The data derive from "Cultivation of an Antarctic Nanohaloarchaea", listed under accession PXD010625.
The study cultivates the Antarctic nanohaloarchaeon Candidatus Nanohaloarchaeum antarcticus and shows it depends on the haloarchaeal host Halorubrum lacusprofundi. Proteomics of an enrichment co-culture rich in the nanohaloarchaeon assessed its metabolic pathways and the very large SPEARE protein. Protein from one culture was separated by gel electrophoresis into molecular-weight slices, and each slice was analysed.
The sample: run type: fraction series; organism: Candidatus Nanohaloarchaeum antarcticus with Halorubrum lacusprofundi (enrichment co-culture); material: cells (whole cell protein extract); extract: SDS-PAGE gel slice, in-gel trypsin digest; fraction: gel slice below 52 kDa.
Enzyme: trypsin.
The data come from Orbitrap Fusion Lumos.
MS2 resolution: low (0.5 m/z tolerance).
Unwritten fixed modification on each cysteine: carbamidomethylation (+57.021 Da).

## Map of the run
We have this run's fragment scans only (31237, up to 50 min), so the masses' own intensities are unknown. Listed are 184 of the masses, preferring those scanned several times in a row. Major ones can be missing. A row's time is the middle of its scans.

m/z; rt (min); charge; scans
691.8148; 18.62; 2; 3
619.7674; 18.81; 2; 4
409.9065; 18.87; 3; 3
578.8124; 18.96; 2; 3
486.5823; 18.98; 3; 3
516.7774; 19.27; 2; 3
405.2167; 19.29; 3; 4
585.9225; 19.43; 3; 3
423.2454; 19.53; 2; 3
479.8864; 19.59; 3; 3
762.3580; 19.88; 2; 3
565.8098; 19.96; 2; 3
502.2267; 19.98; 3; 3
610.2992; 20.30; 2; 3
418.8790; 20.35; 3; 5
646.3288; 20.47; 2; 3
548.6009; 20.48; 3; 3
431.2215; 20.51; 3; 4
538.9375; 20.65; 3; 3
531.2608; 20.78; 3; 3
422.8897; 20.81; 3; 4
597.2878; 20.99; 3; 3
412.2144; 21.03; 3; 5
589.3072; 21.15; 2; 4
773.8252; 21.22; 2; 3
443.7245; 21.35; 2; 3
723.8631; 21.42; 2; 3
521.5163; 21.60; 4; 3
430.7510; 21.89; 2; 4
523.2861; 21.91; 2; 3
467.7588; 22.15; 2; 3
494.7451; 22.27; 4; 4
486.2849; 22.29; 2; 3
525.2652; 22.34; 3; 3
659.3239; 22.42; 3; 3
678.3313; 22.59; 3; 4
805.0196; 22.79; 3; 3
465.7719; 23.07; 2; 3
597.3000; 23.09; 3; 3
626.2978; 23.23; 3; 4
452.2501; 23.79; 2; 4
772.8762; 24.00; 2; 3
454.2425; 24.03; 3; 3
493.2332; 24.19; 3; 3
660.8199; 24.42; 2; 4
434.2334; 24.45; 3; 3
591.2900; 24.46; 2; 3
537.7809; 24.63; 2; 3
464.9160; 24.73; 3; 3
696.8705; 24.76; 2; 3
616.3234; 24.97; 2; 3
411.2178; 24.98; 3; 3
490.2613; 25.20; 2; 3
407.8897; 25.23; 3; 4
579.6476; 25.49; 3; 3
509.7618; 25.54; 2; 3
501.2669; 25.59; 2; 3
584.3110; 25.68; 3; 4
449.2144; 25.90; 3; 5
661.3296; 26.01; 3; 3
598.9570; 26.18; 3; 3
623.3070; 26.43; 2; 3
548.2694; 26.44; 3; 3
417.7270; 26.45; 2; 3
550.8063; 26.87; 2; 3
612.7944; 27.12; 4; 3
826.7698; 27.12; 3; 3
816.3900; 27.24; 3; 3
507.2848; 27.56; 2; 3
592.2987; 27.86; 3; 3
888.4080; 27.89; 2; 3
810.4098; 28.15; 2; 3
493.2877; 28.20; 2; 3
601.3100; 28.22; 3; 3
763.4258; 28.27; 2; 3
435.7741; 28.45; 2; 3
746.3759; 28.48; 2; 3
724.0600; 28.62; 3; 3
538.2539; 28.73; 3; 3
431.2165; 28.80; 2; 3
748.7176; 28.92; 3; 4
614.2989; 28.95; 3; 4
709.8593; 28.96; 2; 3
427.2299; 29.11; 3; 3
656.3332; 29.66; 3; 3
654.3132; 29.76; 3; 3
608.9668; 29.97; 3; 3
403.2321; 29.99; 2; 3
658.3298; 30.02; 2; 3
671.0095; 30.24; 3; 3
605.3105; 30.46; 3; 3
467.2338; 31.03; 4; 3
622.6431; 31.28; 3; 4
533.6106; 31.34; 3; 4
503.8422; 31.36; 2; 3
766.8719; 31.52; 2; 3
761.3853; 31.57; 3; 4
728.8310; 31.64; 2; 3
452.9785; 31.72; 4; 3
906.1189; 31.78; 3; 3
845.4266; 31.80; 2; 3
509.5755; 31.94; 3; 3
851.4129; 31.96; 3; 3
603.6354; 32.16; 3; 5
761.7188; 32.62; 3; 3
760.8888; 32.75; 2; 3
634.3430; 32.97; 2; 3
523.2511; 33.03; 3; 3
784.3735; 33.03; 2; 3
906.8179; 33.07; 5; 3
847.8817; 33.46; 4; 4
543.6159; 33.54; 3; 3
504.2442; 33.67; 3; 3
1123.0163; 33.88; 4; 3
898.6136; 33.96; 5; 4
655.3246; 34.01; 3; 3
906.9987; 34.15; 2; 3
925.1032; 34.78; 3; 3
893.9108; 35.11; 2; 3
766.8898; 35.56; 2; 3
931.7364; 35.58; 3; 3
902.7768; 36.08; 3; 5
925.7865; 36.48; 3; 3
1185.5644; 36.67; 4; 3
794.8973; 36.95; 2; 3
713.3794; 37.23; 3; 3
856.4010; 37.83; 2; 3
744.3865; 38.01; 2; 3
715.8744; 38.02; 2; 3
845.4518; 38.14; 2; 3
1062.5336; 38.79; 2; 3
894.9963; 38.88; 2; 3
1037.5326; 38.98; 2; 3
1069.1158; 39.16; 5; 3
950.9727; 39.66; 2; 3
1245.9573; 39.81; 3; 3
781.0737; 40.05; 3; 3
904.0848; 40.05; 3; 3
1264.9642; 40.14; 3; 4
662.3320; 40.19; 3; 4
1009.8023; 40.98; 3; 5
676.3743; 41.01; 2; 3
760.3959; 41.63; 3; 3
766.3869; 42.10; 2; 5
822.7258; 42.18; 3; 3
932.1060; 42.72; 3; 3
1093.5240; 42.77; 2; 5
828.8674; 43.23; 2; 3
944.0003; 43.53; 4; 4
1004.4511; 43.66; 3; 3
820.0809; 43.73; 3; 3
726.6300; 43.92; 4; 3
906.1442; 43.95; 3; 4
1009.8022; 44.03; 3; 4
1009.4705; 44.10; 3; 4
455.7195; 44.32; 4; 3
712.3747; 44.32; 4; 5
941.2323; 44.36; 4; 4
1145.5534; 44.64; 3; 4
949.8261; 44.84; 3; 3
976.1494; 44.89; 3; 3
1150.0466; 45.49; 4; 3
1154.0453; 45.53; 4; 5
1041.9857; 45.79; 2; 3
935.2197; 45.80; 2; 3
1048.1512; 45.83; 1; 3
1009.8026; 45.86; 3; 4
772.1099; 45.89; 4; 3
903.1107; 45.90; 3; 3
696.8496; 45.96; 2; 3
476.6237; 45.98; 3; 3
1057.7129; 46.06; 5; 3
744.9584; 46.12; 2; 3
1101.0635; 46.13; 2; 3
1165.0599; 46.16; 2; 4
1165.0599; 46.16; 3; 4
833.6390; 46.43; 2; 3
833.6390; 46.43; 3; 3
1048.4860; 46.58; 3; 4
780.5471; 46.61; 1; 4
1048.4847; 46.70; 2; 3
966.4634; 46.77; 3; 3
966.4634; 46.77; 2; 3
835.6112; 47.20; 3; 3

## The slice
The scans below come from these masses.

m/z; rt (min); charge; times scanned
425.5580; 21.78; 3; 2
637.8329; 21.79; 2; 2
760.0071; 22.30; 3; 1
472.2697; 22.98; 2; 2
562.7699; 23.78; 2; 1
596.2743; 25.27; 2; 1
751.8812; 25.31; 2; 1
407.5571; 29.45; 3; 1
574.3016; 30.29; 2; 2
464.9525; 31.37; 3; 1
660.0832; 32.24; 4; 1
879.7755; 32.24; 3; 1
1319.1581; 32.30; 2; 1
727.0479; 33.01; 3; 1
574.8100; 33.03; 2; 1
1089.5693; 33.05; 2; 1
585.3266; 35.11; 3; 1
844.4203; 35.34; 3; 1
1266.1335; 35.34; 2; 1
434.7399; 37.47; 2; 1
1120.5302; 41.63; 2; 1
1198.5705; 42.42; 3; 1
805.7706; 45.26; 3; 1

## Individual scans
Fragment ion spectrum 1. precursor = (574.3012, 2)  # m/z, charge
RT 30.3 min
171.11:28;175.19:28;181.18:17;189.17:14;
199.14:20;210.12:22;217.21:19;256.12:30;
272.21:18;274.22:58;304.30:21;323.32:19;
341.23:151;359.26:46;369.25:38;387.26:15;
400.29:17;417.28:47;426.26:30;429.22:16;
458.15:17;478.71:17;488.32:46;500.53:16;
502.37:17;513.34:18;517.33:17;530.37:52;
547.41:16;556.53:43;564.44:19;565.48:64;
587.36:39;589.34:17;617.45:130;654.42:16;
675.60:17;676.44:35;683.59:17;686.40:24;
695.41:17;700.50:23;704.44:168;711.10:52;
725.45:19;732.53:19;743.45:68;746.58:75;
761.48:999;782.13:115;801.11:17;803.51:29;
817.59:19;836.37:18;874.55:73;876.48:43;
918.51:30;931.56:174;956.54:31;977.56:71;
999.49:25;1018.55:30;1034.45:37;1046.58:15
Assignment: ESGIGSSLLER, 99%
What each peak is: y1 = 175.19 | b2-H2O = 199.14 | b3-H2O = 256.12 | b3 = 274.22 | y2 = 304.30 | a4 = 359.26 | b4-H2O = 369.25 | y3 = 417.28 | b5-H2O = 426.26 | y4 = 530.37 | parent-H2O^2 = 565.48 | y5 = 617.45 | y6-H2O = 686.40 | y6 = 704.44 | y7-H2O = 743.45 | y7 = 761.48 | y8 = 874.55 | y9 = 931.56 | b10-NH3 = 956.54 | y10 = 1018.55

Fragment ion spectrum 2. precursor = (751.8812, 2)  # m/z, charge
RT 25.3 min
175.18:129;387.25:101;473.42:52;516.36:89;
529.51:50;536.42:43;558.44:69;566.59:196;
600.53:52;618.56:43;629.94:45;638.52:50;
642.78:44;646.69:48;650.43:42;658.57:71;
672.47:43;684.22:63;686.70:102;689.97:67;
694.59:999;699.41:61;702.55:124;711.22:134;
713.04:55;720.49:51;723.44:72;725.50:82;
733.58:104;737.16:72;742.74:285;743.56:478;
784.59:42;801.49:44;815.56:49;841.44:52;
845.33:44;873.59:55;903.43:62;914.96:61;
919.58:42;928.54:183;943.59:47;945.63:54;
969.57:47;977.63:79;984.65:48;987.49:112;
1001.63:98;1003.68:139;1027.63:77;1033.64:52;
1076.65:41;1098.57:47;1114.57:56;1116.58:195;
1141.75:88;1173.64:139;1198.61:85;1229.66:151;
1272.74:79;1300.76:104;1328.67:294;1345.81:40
Assignment: DATGNVSRGEELVR, 99%
What each peak is: y1 = 175.18 | y3 = 387.25 | y8^2 = 473.42 | y4 = 516.36 | b6 = 558.44 | y13^2 = 694.59 | y6 = 702.55 | parent-H2O^2 = 742.74 | b8 = 801.49 | y8-NH3 = 928.54 | y8 = 945.63 | b10-H2O = 969.57 | b10 = 987.49 | y9-NH3 = 1027.63 | b11-H2O = 1098.57 | b11 = 1116.58 | y11-NH3 = 1198.61 | b12 = 1229.66 | a13 = 1300.76 | b13 = 1328.67

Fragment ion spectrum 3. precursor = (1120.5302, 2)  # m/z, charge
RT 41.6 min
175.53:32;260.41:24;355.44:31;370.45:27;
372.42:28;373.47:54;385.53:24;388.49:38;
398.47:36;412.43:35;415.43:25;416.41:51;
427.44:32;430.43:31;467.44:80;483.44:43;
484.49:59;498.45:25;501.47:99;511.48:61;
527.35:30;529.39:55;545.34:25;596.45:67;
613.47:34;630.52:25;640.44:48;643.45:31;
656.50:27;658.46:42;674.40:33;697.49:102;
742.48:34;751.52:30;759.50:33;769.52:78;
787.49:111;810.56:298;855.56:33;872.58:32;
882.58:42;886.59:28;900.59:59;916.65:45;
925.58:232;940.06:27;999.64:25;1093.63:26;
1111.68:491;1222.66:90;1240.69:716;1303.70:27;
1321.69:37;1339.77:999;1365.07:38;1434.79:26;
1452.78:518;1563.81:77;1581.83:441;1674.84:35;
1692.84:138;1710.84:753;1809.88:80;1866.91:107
Assignment: none found

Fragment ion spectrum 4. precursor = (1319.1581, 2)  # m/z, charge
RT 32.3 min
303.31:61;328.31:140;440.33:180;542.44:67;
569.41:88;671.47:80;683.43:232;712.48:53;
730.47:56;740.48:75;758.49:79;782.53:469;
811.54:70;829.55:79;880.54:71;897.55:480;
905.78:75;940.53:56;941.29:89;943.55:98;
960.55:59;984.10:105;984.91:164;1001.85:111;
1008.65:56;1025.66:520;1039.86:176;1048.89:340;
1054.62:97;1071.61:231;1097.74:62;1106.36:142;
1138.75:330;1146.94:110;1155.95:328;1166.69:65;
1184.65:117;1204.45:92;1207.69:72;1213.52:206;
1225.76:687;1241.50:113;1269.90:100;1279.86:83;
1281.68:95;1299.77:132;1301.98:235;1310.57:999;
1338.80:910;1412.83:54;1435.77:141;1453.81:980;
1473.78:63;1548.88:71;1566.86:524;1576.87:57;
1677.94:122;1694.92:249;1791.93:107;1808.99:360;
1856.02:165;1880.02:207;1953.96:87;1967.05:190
Assignment: VLDVDESANQIDLSIKDVNEHQR, 99%
What each peak is: y2 = 303.31 | b3 = 328.31 | y3 = 440.33 | b5 = 542.44 | y4 = 569.41 | b6 = 671.47 | y5 = 683.43 | a7 = 730.47 | b7-H2O = 740.48 | b7 = 758.49 | y6 = 782.53 | b8-H2O = 811.54 | b8 = 829.55 | y7-NH3 = 880.54 | y7 = 897.55 | y16^2 = 940.53 | b9 = 943.55 | y17^2 = 984.10 | y8-NH3 = 1008.65 | y8 = 1025.66 | y18^2 = 1048.89 | b10-NH3 = 1054.62 | b10 = 1071.61 | y19^2 = 1106.36 | y9 = 1138.75 | y20^2 = 1155.95 | b11-H2O = 1166.69 | b11 = 1184.65 | y10-H2O = 1207.69 | y21^2 = 1213.52 | y10 = 1225.76 | y22^2 = 1269.90 | b12-H2O = 1281.68 | b12 = 1299.77 | parent-H2O^2 = 1310.57 | y11 = 1338.80 | b13 = 1412.83 | y12-H2O = 1435.77 | y12 = 1453.81 | y13-H2O = 1548.88 | y13 = 1566.86 | y14-NH3 = 1677.94 | y14 = 1694.92 | y15-NH3 = 1791.93 | y15 = 1808.99 | b17 = 1856.02 | y16 = 1880.02 | y17 = 1967.05

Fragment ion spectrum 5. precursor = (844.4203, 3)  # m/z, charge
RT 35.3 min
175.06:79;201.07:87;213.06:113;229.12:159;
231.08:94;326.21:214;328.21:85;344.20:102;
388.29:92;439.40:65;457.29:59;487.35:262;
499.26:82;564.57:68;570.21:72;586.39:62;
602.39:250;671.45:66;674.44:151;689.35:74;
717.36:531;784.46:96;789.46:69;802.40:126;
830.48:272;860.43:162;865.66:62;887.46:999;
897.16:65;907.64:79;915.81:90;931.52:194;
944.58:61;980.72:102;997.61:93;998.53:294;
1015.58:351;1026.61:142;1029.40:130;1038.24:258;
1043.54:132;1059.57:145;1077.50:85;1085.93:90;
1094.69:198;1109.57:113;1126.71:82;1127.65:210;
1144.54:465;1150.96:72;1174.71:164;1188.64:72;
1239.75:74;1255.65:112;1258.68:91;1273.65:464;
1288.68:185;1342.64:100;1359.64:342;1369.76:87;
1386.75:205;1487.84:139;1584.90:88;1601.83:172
Assignment: ETIIDETKNTLEEQGLDDVNVR, 99%
What each peak is: y1 = 175.06 | b2-H2O = 213.06 | b2 = 231.08 | b3-H2O = 326.21 | b3 = 344.20 | y3 = 388.29 | b4-H2O = 439.40 | b4 = 457.29 | y4 = 487.35 | y5 = 602.39 | y6 = 717.36 | b7-H2O = 784.46 | b7 = 802.40 | y7 = 830.48 | y15^2 = 865.66 | y8 = 887.46 | y16^2 = 915.81 | y17^2 = 980.72 | y9-H2O = 997.61 | y9-NH3 = 998.53 | y9 = 1015.58 | b9-H2O = 1026.61 | y18^2 = 1038.24 | y19^2 = 1094.69 | b10-H2O = 1127.65 | y10 = 1144.54 | y20^2 = 1150.96 | y11-H2O = 1255.65 | b11 = 1258.68 | y11 = 1273.65 | b12-H2O or y12-NH3 = 1369.76 | y12 = 1386.75 | y13 = 1487.84 | y14 = 1601.83

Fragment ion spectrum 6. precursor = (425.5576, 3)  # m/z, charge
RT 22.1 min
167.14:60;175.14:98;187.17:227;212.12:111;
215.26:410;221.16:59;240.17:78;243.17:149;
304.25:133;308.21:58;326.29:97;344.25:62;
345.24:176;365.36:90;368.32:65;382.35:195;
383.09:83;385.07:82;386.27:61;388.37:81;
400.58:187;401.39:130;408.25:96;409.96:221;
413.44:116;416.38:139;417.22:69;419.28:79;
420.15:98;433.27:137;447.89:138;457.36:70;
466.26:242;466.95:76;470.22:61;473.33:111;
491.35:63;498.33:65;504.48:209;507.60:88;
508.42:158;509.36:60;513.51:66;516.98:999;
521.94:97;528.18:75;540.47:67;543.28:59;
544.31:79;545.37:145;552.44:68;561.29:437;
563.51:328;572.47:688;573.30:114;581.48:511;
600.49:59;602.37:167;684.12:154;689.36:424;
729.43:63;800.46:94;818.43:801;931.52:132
Assignment: LETLEKQEER, 99%
What each peak is: y1 = 175.14 | a2 = 215.26 | b2 = 243.17 | y2 = 304.25 | b3-H2O = 326.29 | b3 = 344.25 | y5^2 = 345.24 | y6^2 = 409.96 | y3 = 433.27 | y7^2 = 466.26 | y8^2 = 516.98 | y4-H2O = 543.28 | y4-NH3 = 544.31 | y4 = 561.29 | y9-H2O^2 = 572.47 | y9^2 = 581.48 | y5 = 689.36 | y6-H2O = 800.46 | y6 = 818.43 | y7 = 931.52

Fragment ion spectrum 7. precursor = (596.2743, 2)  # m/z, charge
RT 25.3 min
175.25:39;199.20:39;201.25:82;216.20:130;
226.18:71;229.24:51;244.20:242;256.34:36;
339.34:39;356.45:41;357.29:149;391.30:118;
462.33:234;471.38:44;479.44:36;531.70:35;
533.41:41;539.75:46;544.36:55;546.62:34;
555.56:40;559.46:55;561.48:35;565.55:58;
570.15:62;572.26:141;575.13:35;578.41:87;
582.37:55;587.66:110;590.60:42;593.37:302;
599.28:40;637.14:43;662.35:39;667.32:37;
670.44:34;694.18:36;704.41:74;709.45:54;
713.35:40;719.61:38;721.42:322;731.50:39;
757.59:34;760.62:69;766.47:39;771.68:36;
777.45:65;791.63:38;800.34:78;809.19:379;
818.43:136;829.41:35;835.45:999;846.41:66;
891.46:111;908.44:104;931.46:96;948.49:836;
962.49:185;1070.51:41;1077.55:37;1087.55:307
Assignment: NELNQMASER, 99%
What each peak is: y1 = 175.25 | a2 = 216.20 | b2-H2O = 226.18 | b2 = 244.20 | b3-H2O = 339.34 | b3 = 357.29 | y3 = 391.30 | y4 = 462.33 | b4 = 471.38 | b5-NH3 = 582.37 | parent-H2O^2 = 587.66 | y5 = 593.37 | b5 = 599.28 | y6-NH3 = 704.41 | b6-NH3 = 713.35 | y6 = 721.42 | y7-NH3 = 818.43 | y7 = 835.45 | y8-NH3 = 931.46 | y8 = 948.49 | y9 = 1077.55

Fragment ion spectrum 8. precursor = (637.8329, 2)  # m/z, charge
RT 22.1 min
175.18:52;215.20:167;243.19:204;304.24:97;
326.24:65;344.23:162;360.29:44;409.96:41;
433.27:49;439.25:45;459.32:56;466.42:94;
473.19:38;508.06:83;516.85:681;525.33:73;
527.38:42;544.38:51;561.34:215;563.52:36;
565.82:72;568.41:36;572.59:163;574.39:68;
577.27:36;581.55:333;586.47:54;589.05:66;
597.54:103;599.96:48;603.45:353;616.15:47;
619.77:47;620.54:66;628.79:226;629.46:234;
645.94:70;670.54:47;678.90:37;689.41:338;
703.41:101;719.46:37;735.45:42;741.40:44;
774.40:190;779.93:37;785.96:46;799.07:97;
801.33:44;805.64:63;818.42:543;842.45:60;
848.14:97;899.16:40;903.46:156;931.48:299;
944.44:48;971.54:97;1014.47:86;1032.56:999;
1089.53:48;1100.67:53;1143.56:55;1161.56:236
The same neutral mass as scan 6, in a different charge state and at about the same time. The peaks in common include scan 6's y3, y4, y5, y6, y7, y7^2, y8^2 and y9^2.
Assignment: LETLEKQEER, 99%
What each peak is: y1 = 175.18 | a2 = 215.20 | b2 = 243.19 | y2 = 304.24 | b3-H2O = 326.24 | b3 = 344.23 | y3 = 433.27 | b4-H2O = 439.25 | y7^2 = 466.42 | y8^2 = 516.85 | y4 = 561.34 | b5-H2O = 568.41 | y9^2 = 581.55 | b5 = 586.47 | parent-H2O^2 = 628.79 | y5 = 689.41 | y6-NH3 = 801.33 | y6 = 818.42 | b7 = 842.45 | y7 = 931.48 | b8 = 971.54 | y8-H2O = 1014.47 | y8 = 1032.56 | b9 = 1100.67 | y9-H2O = 1143.56 | y9 = 1161.56

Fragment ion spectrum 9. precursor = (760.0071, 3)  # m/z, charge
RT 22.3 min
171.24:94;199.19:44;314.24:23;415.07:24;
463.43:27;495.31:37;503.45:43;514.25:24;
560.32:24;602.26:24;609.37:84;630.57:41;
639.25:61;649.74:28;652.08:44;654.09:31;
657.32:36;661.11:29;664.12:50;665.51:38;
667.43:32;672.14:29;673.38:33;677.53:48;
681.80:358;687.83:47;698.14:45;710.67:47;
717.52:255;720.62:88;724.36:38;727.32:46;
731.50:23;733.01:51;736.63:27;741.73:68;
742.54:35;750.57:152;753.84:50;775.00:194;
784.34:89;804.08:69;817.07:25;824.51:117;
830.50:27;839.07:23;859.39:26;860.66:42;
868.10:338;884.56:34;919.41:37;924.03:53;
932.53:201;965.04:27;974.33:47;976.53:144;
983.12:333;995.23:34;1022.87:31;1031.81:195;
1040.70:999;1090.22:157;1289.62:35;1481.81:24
Assignment: VVDTESVDSEPDRPCECRK, 99%
What each peak is: a2 = 171.24 | b2 = 199.19 | b3 = 314.24 | b4 = 415.07 | y3 = 463.43 | y7^2 = 503.45 | y9^2 = 609.37 | y11^2 = 717.52 | y12^2 = 775.00 | y13^2 = 824.51 | y14^2 = 868.10 | y15^2 or b9 = 932.53 | y16^2 = 983.12 | y17-H2O^2 or y17-NH3^2 = 1031.81 | y17^2 = 1040.70 | y18^2 = 1090.22

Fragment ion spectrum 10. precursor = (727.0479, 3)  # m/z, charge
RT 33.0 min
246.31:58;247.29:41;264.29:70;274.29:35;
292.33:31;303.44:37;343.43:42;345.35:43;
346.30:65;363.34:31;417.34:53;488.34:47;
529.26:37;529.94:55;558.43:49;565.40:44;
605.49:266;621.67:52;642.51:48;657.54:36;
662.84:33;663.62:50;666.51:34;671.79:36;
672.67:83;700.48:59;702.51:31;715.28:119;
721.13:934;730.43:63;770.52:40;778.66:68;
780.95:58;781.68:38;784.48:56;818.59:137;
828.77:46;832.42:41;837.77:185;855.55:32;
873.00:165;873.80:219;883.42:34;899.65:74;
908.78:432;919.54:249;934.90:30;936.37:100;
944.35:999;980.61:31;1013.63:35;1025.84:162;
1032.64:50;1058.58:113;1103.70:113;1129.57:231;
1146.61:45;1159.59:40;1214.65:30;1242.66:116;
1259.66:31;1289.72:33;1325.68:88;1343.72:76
Assignment: QYAAALDRADAITVNPYLGR as its M+1 isotope, 99%
What each peak is: a2 = 264.29 | b2-H2O = 274.29 | b2 = 292.33 | y5^2 = 303.44 | y3 = 345.35 | b3-NH3 = 346.30 | b3 = 363.34 | b4-NH3 = 417.34 | b5-NH3 = 488.34 | y5 = 605.49 | y6-NH3 = 702.51 | b7-H2O or y13-NH3^2 = 715.28 | parent-H2O^3 = 721.13 | b14^2 = 730.43 | y14^2 = 780.95 | y7 = 818.59 | y15^2 = 837.77 | y16^2 = 873.00 | y17^2 = 908.78 | y8 = 919.54 | y18^2 = 944.35 | y19^2 = 1025.84 | y9 = 1032.64 | b10-NH3 = 1058.58 | y10 = 1103.70 | b11-NH3 = 1129.57 | b11 = 1146.61 | b12-NH3 = 1242.66 | b12 = 1259.66 | y12 = 1289.72

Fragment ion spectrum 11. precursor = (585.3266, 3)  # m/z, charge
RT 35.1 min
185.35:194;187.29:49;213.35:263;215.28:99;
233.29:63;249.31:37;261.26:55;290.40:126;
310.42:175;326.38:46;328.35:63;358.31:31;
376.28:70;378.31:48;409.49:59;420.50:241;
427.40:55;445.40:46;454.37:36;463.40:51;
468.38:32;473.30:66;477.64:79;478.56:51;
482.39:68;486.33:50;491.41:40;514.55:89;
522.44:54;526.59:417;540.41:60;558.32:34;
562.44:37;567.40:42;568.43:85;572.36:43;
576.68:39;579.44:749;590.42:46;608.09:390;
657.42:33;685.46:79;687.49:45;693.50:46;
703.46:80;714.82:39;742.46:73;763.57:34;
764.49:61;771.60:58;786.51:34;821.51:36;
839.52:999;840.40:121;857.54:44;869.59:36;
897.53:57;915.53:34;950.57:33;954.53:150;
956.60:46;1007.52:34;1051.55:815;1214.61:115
Assignment: VLLTLYPDPYPGHLR, 99%
What each peak is: a2 = 185.35 | y3^2 or b2 = 213.35 | y5^2 = 290.40 | b3 = 326.38 | y7^2 = 420.50 | b4 = 427.40 | y4 = 482.39 | b5-H2O = 522.44 | y9^2 = 526.59 | b5 = 540.41 | y10^2 = 608.09 | b6-H2O = 685.46 | b6 = 703.46 | y12^2 = 714.82 | y6 = 742.46 | y13^2 = 771.60 | y7 = 839.52 | y7 iso1 = 840.40 | b8-H2O = 897.53 | b8 = 915.53 | y8 = 954.53 | y9 = 1051.55 | y10 = 1214.61

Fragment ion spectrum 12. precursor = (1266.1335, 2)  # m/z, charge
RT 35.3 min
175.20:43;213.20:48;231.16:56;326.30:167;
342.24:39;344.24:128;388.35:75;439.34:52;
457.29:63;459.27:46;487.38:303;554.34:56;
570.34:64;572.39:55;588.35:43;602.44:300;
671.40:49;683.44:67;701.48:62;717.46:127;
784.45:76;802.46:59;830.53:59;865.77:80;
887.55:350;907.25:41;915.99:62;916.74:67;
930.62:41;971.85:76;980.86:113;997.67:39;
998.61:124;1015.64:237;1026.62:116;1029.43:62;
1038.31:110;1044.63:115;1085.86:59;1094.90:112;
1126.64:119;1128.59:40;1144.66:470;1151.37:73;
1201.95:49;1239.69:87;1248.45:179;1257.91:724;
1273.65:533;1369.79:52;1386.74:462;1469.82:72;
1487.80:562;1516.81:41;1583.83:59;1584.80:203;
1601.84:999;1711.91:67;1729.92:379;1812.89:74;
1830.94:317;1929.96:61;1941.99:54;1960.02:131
The same neutral mass as scan 5, in a different charge state and at about the same time. Shared peaks include scan 5's y13, y14, y15^2, y16^2, y17^2, y18^2, y19^2 and y20^2.
Assignment: ETIIDETKNTLEEQGLDDVNVR, 90%
What each peak is: y1 = 175.20 | b2-H2O = 213.20 | b2 = 231.16 | b3-H2O = 326.30 | b3 = 344.24 | y3 = 388.35 | b4-H2O = 439.34 | b4 = 457.29 | y4 = 487.38 | b5-H2O = 554.34 | b5 = 572.39 | y5 = 602.44 | b6-H2O = 683.44 | b6 = 701.48 | y6 = 717.46 | b7-H2O = 784.45 | b7 = 802.46 | y7 = 830.53 | y15^2 = 865.77 | y8 = 887.55 | y16^2 = 915.99 | b8 = 930.62 | y17^2 = 980.86 | y9-H2O = 997.67 | y9-NH3 = 998.61 | y9 = 1015.64 | b9-H2O = 1026.62 | y18^2 = 1038.31 | b9 = 1044.63 | y19^2 = 1094.90 | y10-H2O = 1126.64 | b10-NH3 = 1128.59 | y10 = 1144.66 | y20^2 = 1151.37 | y21^2 = 1201.95 | y11 = 1273.65 | y12 = 1386.74 | y13-H2O = 1469.82 | y13 = 1487.80 | b13 = 1516.81 | y14-H2O = 1583.83 | y14-NH3 = 1584.80 | y14 = 1601.84 | y15-H2O = 1711.91 | y15 = 1729.92 | y16-H2O = 1812.89 | y16 = 1830.94 | b17 = 1929.96 | y17-H2O = 1941.99 | y17 = 1960.02

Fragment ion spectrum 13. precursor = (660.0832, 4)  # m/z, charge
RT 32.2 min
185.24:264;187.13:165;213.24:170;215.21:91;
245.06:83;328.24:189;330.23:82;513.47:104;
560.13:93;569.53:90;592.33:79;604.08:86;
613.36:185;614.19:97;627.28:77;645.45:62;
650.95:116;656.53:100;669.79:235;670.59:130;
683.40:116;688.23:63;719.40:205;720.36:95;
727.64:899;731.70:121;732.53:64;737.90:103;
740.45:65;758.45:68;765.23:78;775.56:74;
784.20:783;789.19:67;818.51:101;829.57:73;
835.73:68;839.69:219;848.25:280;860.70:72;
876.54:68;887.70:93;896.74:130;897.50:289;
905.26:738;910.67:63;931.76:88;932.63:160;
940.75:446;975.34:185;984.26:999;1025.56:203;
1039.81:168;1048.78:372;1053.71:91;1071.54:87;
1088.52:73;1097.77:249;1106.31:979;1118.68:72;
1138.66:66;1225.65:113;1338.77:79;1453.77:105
The same neutral mass as scan 4, at another charge and at about the same time. The peaks in common include scan 4's y9, y10, y11, y12, y16^2, y17^2, y18^2 and y19^2.
Assignment: VLDVDESANQIDLSIKDVNEHQR, 99%
What each peak is: a2 = 185.24 | b2 = 213.24 | b3 = 328.24 | y8^2 = 513.47 | y4 = 569.53 | y15^3 = 604.08 | y10^2 = 613.36 | y17^3 = 656.53 | y11^2 = 669.79 | y5 = 683.40 | y12^2 = 727.64 | y19^3 = 737.90 | b7-H2O = 740.45 | b7 = 758.45 | y13^2 = 784.20 | b8 = 829.57 | y14^2 = 848.25 | y7 = 897.50 | y15^2 = 905.26 | y16-H2O^2 = 931.76 | y16^2 = 940.75 | y17^2 = 984.26 | y8 = 1025.56 | y18-H2O^2 = 1039.81 | y18^2 = 1048.78 | b10 = 1071.54 | y19^2 = 1106.31 | y9 = 1138.66 | y10 = 1225.65 | y11 = 1338.77 | y12 = 1453.77

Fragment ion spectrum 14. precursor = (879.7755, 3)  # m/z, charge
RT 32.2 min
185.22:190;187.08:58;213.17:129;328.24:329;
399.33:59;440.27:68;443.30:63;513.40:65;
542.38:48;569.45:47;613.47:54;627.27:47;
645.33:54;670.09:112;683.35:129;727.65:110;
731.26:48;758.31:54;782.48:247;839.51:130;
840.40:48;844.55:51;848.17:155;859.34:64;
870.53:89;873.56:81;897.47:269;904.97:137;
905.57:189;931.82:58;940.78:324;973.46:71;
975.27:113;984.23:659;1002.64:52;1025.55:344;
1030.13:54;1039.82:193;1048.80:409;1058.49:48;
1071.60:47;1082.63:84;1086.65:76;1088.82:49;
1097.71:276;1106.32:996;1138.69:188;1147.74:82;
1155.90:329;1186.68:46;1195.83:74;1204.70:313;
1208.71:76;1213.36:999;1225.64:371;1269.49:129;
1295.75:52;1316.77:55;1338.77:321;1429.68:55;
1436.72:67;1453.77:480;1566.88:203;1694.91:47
Same neutral mass as scan 13, at another charge and at about the same time. The peaks in common include that scan's y12, y12^2, y14^2, y15^2, y16^2, y17^2, y18^2 and y19^2.
Assignment: VLDVDESANQIDLSIKDVNEHQR, 99%
What each peak is: a2 = 185.22 | b2 = 213.17 | b3 = 328.24 | a4 = 399.33 | y3 = 440.27 | y8^2 = 513.40 | b5 = 542.38 | y4 = 569.45 | y10^2 = 613.47 | y11^2 = 670.09 | y5 = 683.35 | y12^2 = 727.65 | b7 = 758.31 | y6 = 782.48 | y14^2 = 848.17 | y7 = 897.47 | y15^2 = 904.97 | y16^2 = 940.78 | y17-H2O^2 = 975.27 | y17^2 = 984.23 | y8 = 1025.55 | y18-H2O^2 = 1039.82 | y18^2 = 1048.80 | b10 = 1071.60 | y19^2 = 1106.32 | y9 = 1138.69 | y20^2 = 1155.90 | y10-NH3 = 1208.71 | y21^2 = 1213.36 | y10 = 1225.64 | y22^2 = 1269.49 | y11 = 1338.77 | y12-NH3 = 1436.72 | y12 = 1453.77 | y13 = 1566.88 | y14 = 1694.91

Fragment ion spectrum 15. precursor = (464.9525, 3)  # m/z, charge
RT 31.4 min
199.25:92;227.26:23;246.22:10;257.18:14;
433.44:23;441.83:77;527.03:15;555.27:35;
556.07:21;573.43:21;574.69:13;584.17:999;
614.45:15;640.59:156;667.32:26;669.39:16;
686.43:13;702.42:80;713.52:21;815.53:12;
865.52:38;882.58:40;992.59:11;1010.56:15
Assignment: IIGGGLPVGALGGRR, 90%
What each peak is: a2 = 199.25 | b2 = 227.26 | y9^2 = 441.83 | y12^2 = 555.27 | y13^2 = 584.17 | y14^2 = 640.59 | y7 = 686.43 | y9-NH3 = 865.52 | y9 = 882.58

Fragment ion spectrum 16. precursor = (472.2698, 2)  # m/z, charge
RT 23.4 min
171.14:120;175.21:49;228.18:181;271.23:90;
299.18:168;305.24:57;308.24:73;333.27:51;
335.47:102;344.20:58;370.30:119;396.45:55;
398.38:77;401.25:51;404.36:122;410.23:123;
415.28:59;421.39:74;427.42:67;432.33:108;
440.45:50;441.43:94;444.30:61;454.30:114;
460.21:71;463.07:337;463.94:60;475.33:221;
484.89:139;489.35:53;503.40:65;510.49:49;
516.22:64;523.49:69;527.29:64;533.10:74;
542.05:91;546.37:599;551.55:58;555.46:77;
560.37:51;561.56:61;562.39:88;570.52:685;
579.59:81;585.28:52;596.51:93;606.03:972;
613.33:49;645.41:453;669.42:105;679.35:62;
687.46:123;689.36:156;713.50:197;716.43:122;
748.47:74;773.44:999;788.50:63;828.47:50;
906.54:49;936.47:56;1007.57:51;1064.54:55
Assignment: AVGAVAAATGR, 99%
What each peak is: b2 = 171.14 | y1 = 175.21 | b3 = 228.18 | a4 = 271.23 | b4 = 299.18 | y3 = 333.27 | a5 = 370.30 | b5 = 398.38 | y4 = 404.36 | parent-H2O^2 = 463.07 | y5 = 475.33 | y6 = 546.37 | y7 = 645.41 | y8 = 716.43 | y9 = 773.44

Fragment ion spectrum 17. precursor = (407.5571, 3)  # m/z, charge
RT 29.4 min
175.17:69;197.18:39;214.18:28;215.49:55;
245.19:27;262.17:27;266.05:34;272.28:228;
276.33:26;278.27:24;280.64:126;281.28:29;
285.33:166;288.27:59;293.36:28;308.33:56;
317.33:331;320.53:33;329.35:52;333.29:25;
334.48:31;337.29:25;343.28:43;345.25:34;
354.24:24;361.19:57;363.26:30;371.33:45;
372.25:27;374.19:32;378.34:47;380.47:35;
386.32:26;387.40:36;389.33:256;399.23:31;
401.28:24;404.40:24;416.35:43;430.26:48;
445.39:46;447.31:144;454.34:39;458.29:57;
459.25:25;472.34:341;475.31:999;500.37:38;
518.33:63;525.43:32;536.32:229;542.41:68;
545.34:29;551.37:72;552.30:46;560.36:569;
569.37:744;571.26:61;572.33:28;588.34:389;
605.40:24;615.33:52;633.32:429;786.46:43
Assignment: GRFNLPM(+15.99)TLR, 99%
What each peak is: y1 = 175.17 | b2-NH3 = 197.18 | b2 = 214.18 | y2 = 288.27 | y5^2 = 317.33 | b3 = 361.19 | y3-H2O = 371.33 | y3 = 389.33 | a4 = 447.31 | b4 = 475.31 | y4-H2O = 518.33 | y4 = 536.32 | b5 = 588.34 | y5 = 633.32

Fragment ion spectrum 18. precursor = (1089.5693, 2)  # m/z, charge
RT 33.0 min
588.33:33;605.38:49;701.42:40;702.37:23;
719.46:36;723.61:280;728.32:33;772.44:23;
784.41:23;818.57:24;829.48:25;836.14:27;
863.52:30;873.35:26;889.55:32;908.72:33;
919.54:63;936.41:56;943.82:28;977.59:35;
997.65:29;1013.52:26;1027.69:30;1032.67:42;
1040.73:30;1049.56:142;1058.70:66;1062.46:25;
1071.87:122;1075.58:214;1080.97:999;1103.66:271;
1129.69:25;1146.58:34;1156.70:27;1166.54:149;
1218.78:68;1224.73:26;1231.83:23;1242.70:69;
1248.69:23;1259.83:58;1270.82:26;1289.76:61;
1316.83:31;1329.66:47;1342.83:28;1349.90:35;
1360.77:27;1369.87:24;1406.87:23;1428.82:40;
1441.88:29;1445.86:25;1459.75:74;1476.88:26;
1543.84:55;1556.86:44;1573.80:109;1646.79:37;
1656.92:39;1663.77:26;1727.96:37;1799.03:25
Assignment: QYAAALDRADAITVNPYLGR, 99%
What each peak is: y5-NH3 = 588.33 | y5 = 605.38 | y6-H2O = 701.42 | y6 = 719.46 | y13^2 = 723.61 | y7 = 818.57 | b8 = 889.55 | y8 = 919.54 | y9 = 1032.67 | b10 = 1075.58 | parent-H2O^2 = 1080.97 | y10 = 1103.66 | b11 = 1146.58 | y11 = 1218.78 | b12-NH3 = 1242.70 | b12 = 1259.83 | y12 = 1289.76 | b13 = 1360.77 | y13-NH3 = 1428.82 | b14-H2O = 1441.88 | y13 = 1445.86 | b14 = 1459.75 | y14-NH3 = 1543.84 | b15-NH3 = 1556.86 | b15 = 1573.80 | y15-NH3 = 1656.92 | y16-NH3 = 1727.96 | y17-NH3 = 1799.03

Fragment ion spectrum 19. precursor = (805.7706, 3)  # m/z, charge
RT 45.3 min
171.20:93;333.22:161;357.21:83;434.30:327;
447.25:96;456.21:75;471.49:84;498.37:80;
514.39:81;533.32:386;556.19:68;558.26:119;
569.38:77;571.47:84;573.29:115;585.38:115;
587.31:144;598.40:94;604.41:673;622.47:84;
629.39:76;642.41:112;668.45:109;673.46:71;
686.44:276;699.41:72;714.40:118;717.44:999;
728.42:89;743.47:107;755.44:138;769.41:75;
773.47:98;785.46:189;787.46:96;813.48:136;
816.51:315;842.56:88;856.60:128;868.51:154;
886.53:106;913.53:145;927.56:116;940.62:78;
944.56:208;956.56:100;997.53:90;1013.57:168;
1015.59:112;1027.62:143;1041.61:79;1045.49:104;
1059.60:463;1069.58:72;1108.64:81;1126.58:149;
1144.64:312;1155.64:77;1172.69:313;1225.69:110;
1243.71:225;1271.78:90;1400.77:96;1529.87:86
Assignment: VVDTTGLSIEEVLDQVLAVTGRT, 99%
What each peak is: a2 = 171.20 | y3 = 333.22 | y4 = 434.30 | b5-H2O = 498.37 | y5 = 533.32 | b6-NH3 = 556.19 | b6 = 573.29 | y6-NH3 or y11^2 = 587.31 | y6 = 604.41 | b12^2 = 622.47 | b7-H2O = 668.45 | b7 = 686.44 | y7-H2O = 699.41 | y7 = 717.44 | b8-H2O = 755.44 | b8 = 773.47 | y8 = 816.51 | y16-H2O^2 = 856.60 | b9-H2O = 868.51 | b9 = 886.53 | y9-NH3 = 927.56 | y9 = 944.56 | b10-H2O = 997.53 | b10 = 1015.59 | y10-H2O = 1041.61 | y10 = 1059.60 | b11-H2O = 1126.58 | b11 = 1144.64 | y11-NH3 = 1155.64 | y11 = 1172.69 | b12-H2O = 1225.69 | b12 = 1243.71 | y12 = 1271.78 | y13 = 1400.77 | y14 = 1529.87

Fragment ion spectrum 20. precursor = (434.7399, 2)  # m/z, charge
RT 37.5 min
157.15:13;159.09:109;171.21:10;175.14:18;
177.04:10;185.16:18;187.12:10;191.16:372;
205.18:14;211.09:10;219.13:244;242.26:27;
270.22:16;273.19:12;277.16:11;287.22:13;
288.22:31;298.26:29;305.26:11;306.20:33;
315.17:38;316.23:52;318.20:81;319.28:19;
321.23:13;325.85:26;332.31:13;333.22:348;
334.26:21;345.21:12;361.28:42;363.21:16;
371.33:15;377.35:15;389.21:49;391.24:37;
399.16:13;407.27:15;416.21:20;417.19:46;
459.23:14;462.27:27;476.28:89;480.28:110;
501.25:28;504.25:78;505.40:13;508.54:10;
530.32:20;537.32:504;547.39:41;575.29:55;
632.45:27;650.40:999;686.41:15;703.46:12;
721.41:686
Assignment: FALGFWK, 90%
What each peak is: imm(W) = 159.09 | a2 = 191.16 | b2 = 219.13 | y2-NH3 = 316.23 | y5^2 = 325.85 | y2 = 333.22 | b4 = 389.21 | y3-H2O = 462.27 | y3 = 480.28 | y4 = 537.32 | y5-H2O = 632.45 | y5 = 650.40 | y6 = 721.41

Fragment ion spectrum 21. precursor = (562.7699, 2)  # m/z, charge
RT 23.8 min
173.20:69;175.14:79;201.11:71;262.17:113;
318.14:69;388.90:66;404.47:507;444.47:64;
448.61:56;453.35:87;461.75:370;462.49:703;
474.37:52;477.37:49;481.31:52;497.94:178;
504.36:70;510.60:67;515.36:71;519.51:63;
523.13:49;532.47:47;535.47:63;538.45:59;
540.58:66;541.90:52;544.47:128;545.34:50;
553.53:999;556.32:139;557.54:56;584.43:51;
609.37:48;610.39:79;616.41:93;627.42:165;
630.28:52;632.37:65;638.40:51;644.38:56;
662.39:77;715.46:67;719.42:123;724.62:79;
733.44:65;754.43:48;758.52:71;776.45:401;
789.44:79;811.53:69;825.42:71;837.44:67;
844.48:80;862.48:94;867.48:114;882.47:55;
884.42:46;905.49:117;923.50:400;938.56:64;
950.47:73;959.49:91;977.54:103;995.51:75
Assignment: SDDYAERLR, 95%
What each peak is: b3 = 318.14 | y6^2 = 404.47 | y3 = 444.47 | y7^2 = 461.75 | b4 = 481.31 | parent-H2O^2 = 553.53 | y4-NH3 = 556.32 | y5-NH3 = 627.42 | y5 = 644.38 | y6-H2O = 789.44 | b7 = 837.44 | y7-NH3 = 905.49 | b8 = 950.47

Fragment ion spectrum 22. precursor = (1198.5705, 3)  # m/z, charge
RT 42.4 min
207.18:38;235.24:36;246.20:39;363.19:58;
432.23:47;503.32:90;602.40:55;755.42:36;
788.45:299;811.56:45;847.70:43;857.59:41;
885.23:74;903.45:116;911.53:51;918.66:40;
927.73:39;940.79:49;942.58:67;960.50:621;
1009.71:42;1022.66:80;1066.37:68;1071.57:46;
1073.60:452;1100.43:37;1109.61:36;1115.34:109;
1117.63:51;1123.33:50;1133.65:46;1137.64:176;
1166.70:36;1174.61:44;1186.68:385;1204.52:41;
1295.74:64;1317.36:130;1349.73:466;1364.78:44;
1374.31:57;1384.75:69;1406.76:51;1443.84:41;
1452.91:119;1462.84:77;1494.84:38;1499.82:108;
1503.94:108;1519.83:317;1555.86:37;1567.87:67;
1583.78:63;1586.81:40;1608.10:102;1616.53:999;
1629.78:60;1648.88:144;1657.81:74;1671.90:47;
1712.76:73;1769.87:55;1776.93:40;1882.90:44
Assignment: YAQPETGVDRGPLDSACQEGLYLLGDWVAGEAR, 99%
What each peak is: a2 = 207.18 | b2 = 235.24 | y2 = 246.20 | b3 = 363.19 | y4 = 432.23 | y5 = 503.32 | y6 = 602.40 | y7 = 788.45 | y8 = 903.45 | y9-H2O = 942.58 | y9 = 960.50 | y10 = 1073.60 | b10 = 1117.63 | b21^2 = 1123.33 | b11 = 1174.61 | y11 = 1186.68 | b22^2 = 1204.52 | y24^2 = 1317.36 | y12 = 1349.73 | b13 = 1384.75 | y27-H2O^2 = 1443.84 | y27^2 = 1452.91 | y13 = 1462.84 | b14 = 1499.82 | y14 = 1519.83 | y29^2 = 1567.87 | b15 = 1586.81 | y30-NH3^2 = 1608.10 | y30^2 = 1616.53 | y15 = 1648.88 | b16 = 1657.81 | y16 = 1776.93

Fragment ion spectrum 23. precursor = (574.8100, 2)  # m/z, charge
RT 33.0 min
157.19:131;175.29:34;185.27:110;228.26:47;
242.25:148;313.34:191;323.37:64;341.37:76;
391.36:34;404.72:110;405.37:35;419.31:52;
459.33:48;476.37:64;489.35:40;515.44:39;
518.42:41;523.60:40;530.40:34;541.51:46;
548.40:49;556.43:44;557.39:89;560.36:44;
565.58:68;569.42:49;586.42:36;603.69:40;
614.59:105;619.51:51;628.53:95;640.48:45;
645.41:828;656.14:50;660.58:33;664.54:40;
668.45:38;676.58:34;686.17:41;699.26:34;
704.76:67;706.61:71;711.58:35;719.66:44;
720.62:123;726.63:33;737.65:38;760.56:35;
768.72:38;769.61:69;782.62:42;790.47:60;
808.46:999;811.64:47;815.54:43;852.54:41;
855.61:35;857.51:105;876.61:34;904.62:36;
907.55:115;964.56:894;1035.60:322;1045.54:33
Assignment: LAGVYPEMLR, 99%
What each peak is: a2 or y1-H2O = 157.19 | y1 = 175.29 | b2 = 185.27 | b3 = 242.25 | a4 = 313.34 | b4 = 341.37 | y6^2 = 404.72 | y3 = 419.31 | a5 = 476.37 | y4-H2O = 530.40 | y4 = 548.40 | y5 = 645.41 | y6-H2O = 790.47 | y6 = 808.46 | y7 = 907.55 | y8 = 964.56 | y9 = 1035.60

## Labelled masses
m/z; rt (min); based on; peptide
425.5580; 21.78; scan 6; LETLEKQEER
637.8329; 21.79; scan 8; LETLEKQEER
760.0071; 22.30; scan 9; VVDTESVDSEPDRPCECRK
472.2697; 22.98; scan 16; AVGAVAAATGR
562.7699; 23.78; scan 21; SDDYAERLR
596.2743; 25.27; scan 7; NELNQMASER
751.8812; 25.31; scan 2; DATGNVSRGEELVR
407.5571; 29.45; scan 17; GRFNLPM(+15.99)TLR
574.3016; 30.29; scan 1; ESGIGSSLLER
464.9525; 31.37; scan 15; IIGGGLPVGALGGRR
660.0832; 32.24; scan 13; VLDVDESANQIDLSIKDVNEHQR
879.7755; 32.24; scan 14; VLDVDESANQIDLSIKDVNEHQR
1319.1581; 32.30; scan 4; VLDVDESANQIDLSIKDVNEHQR
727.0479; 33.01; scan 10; QYAAALDRADAITVNPYLGR as its M+1 isotope
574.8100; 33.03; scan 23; LAGVYPEMLR
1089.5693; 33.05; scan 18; QYAAALDRADAITVNPYLGR
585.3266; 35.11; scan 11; VLLTLYPDPYPGHLR
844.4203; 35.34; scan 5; ETIIDETKNTLEEQGLDDVNVR
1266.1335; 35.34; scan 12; ETIIDETKNTLEEQGLDDVNVR
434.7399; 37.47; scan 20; FALGFWK
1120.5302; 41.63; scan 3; unknown
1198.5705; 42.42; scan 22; YAQPETGVDRGPLDSACQEGLYLLGDWVAGEAR
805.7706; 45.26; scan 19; VVDTTGLSIEEVLDQVLAVTGRT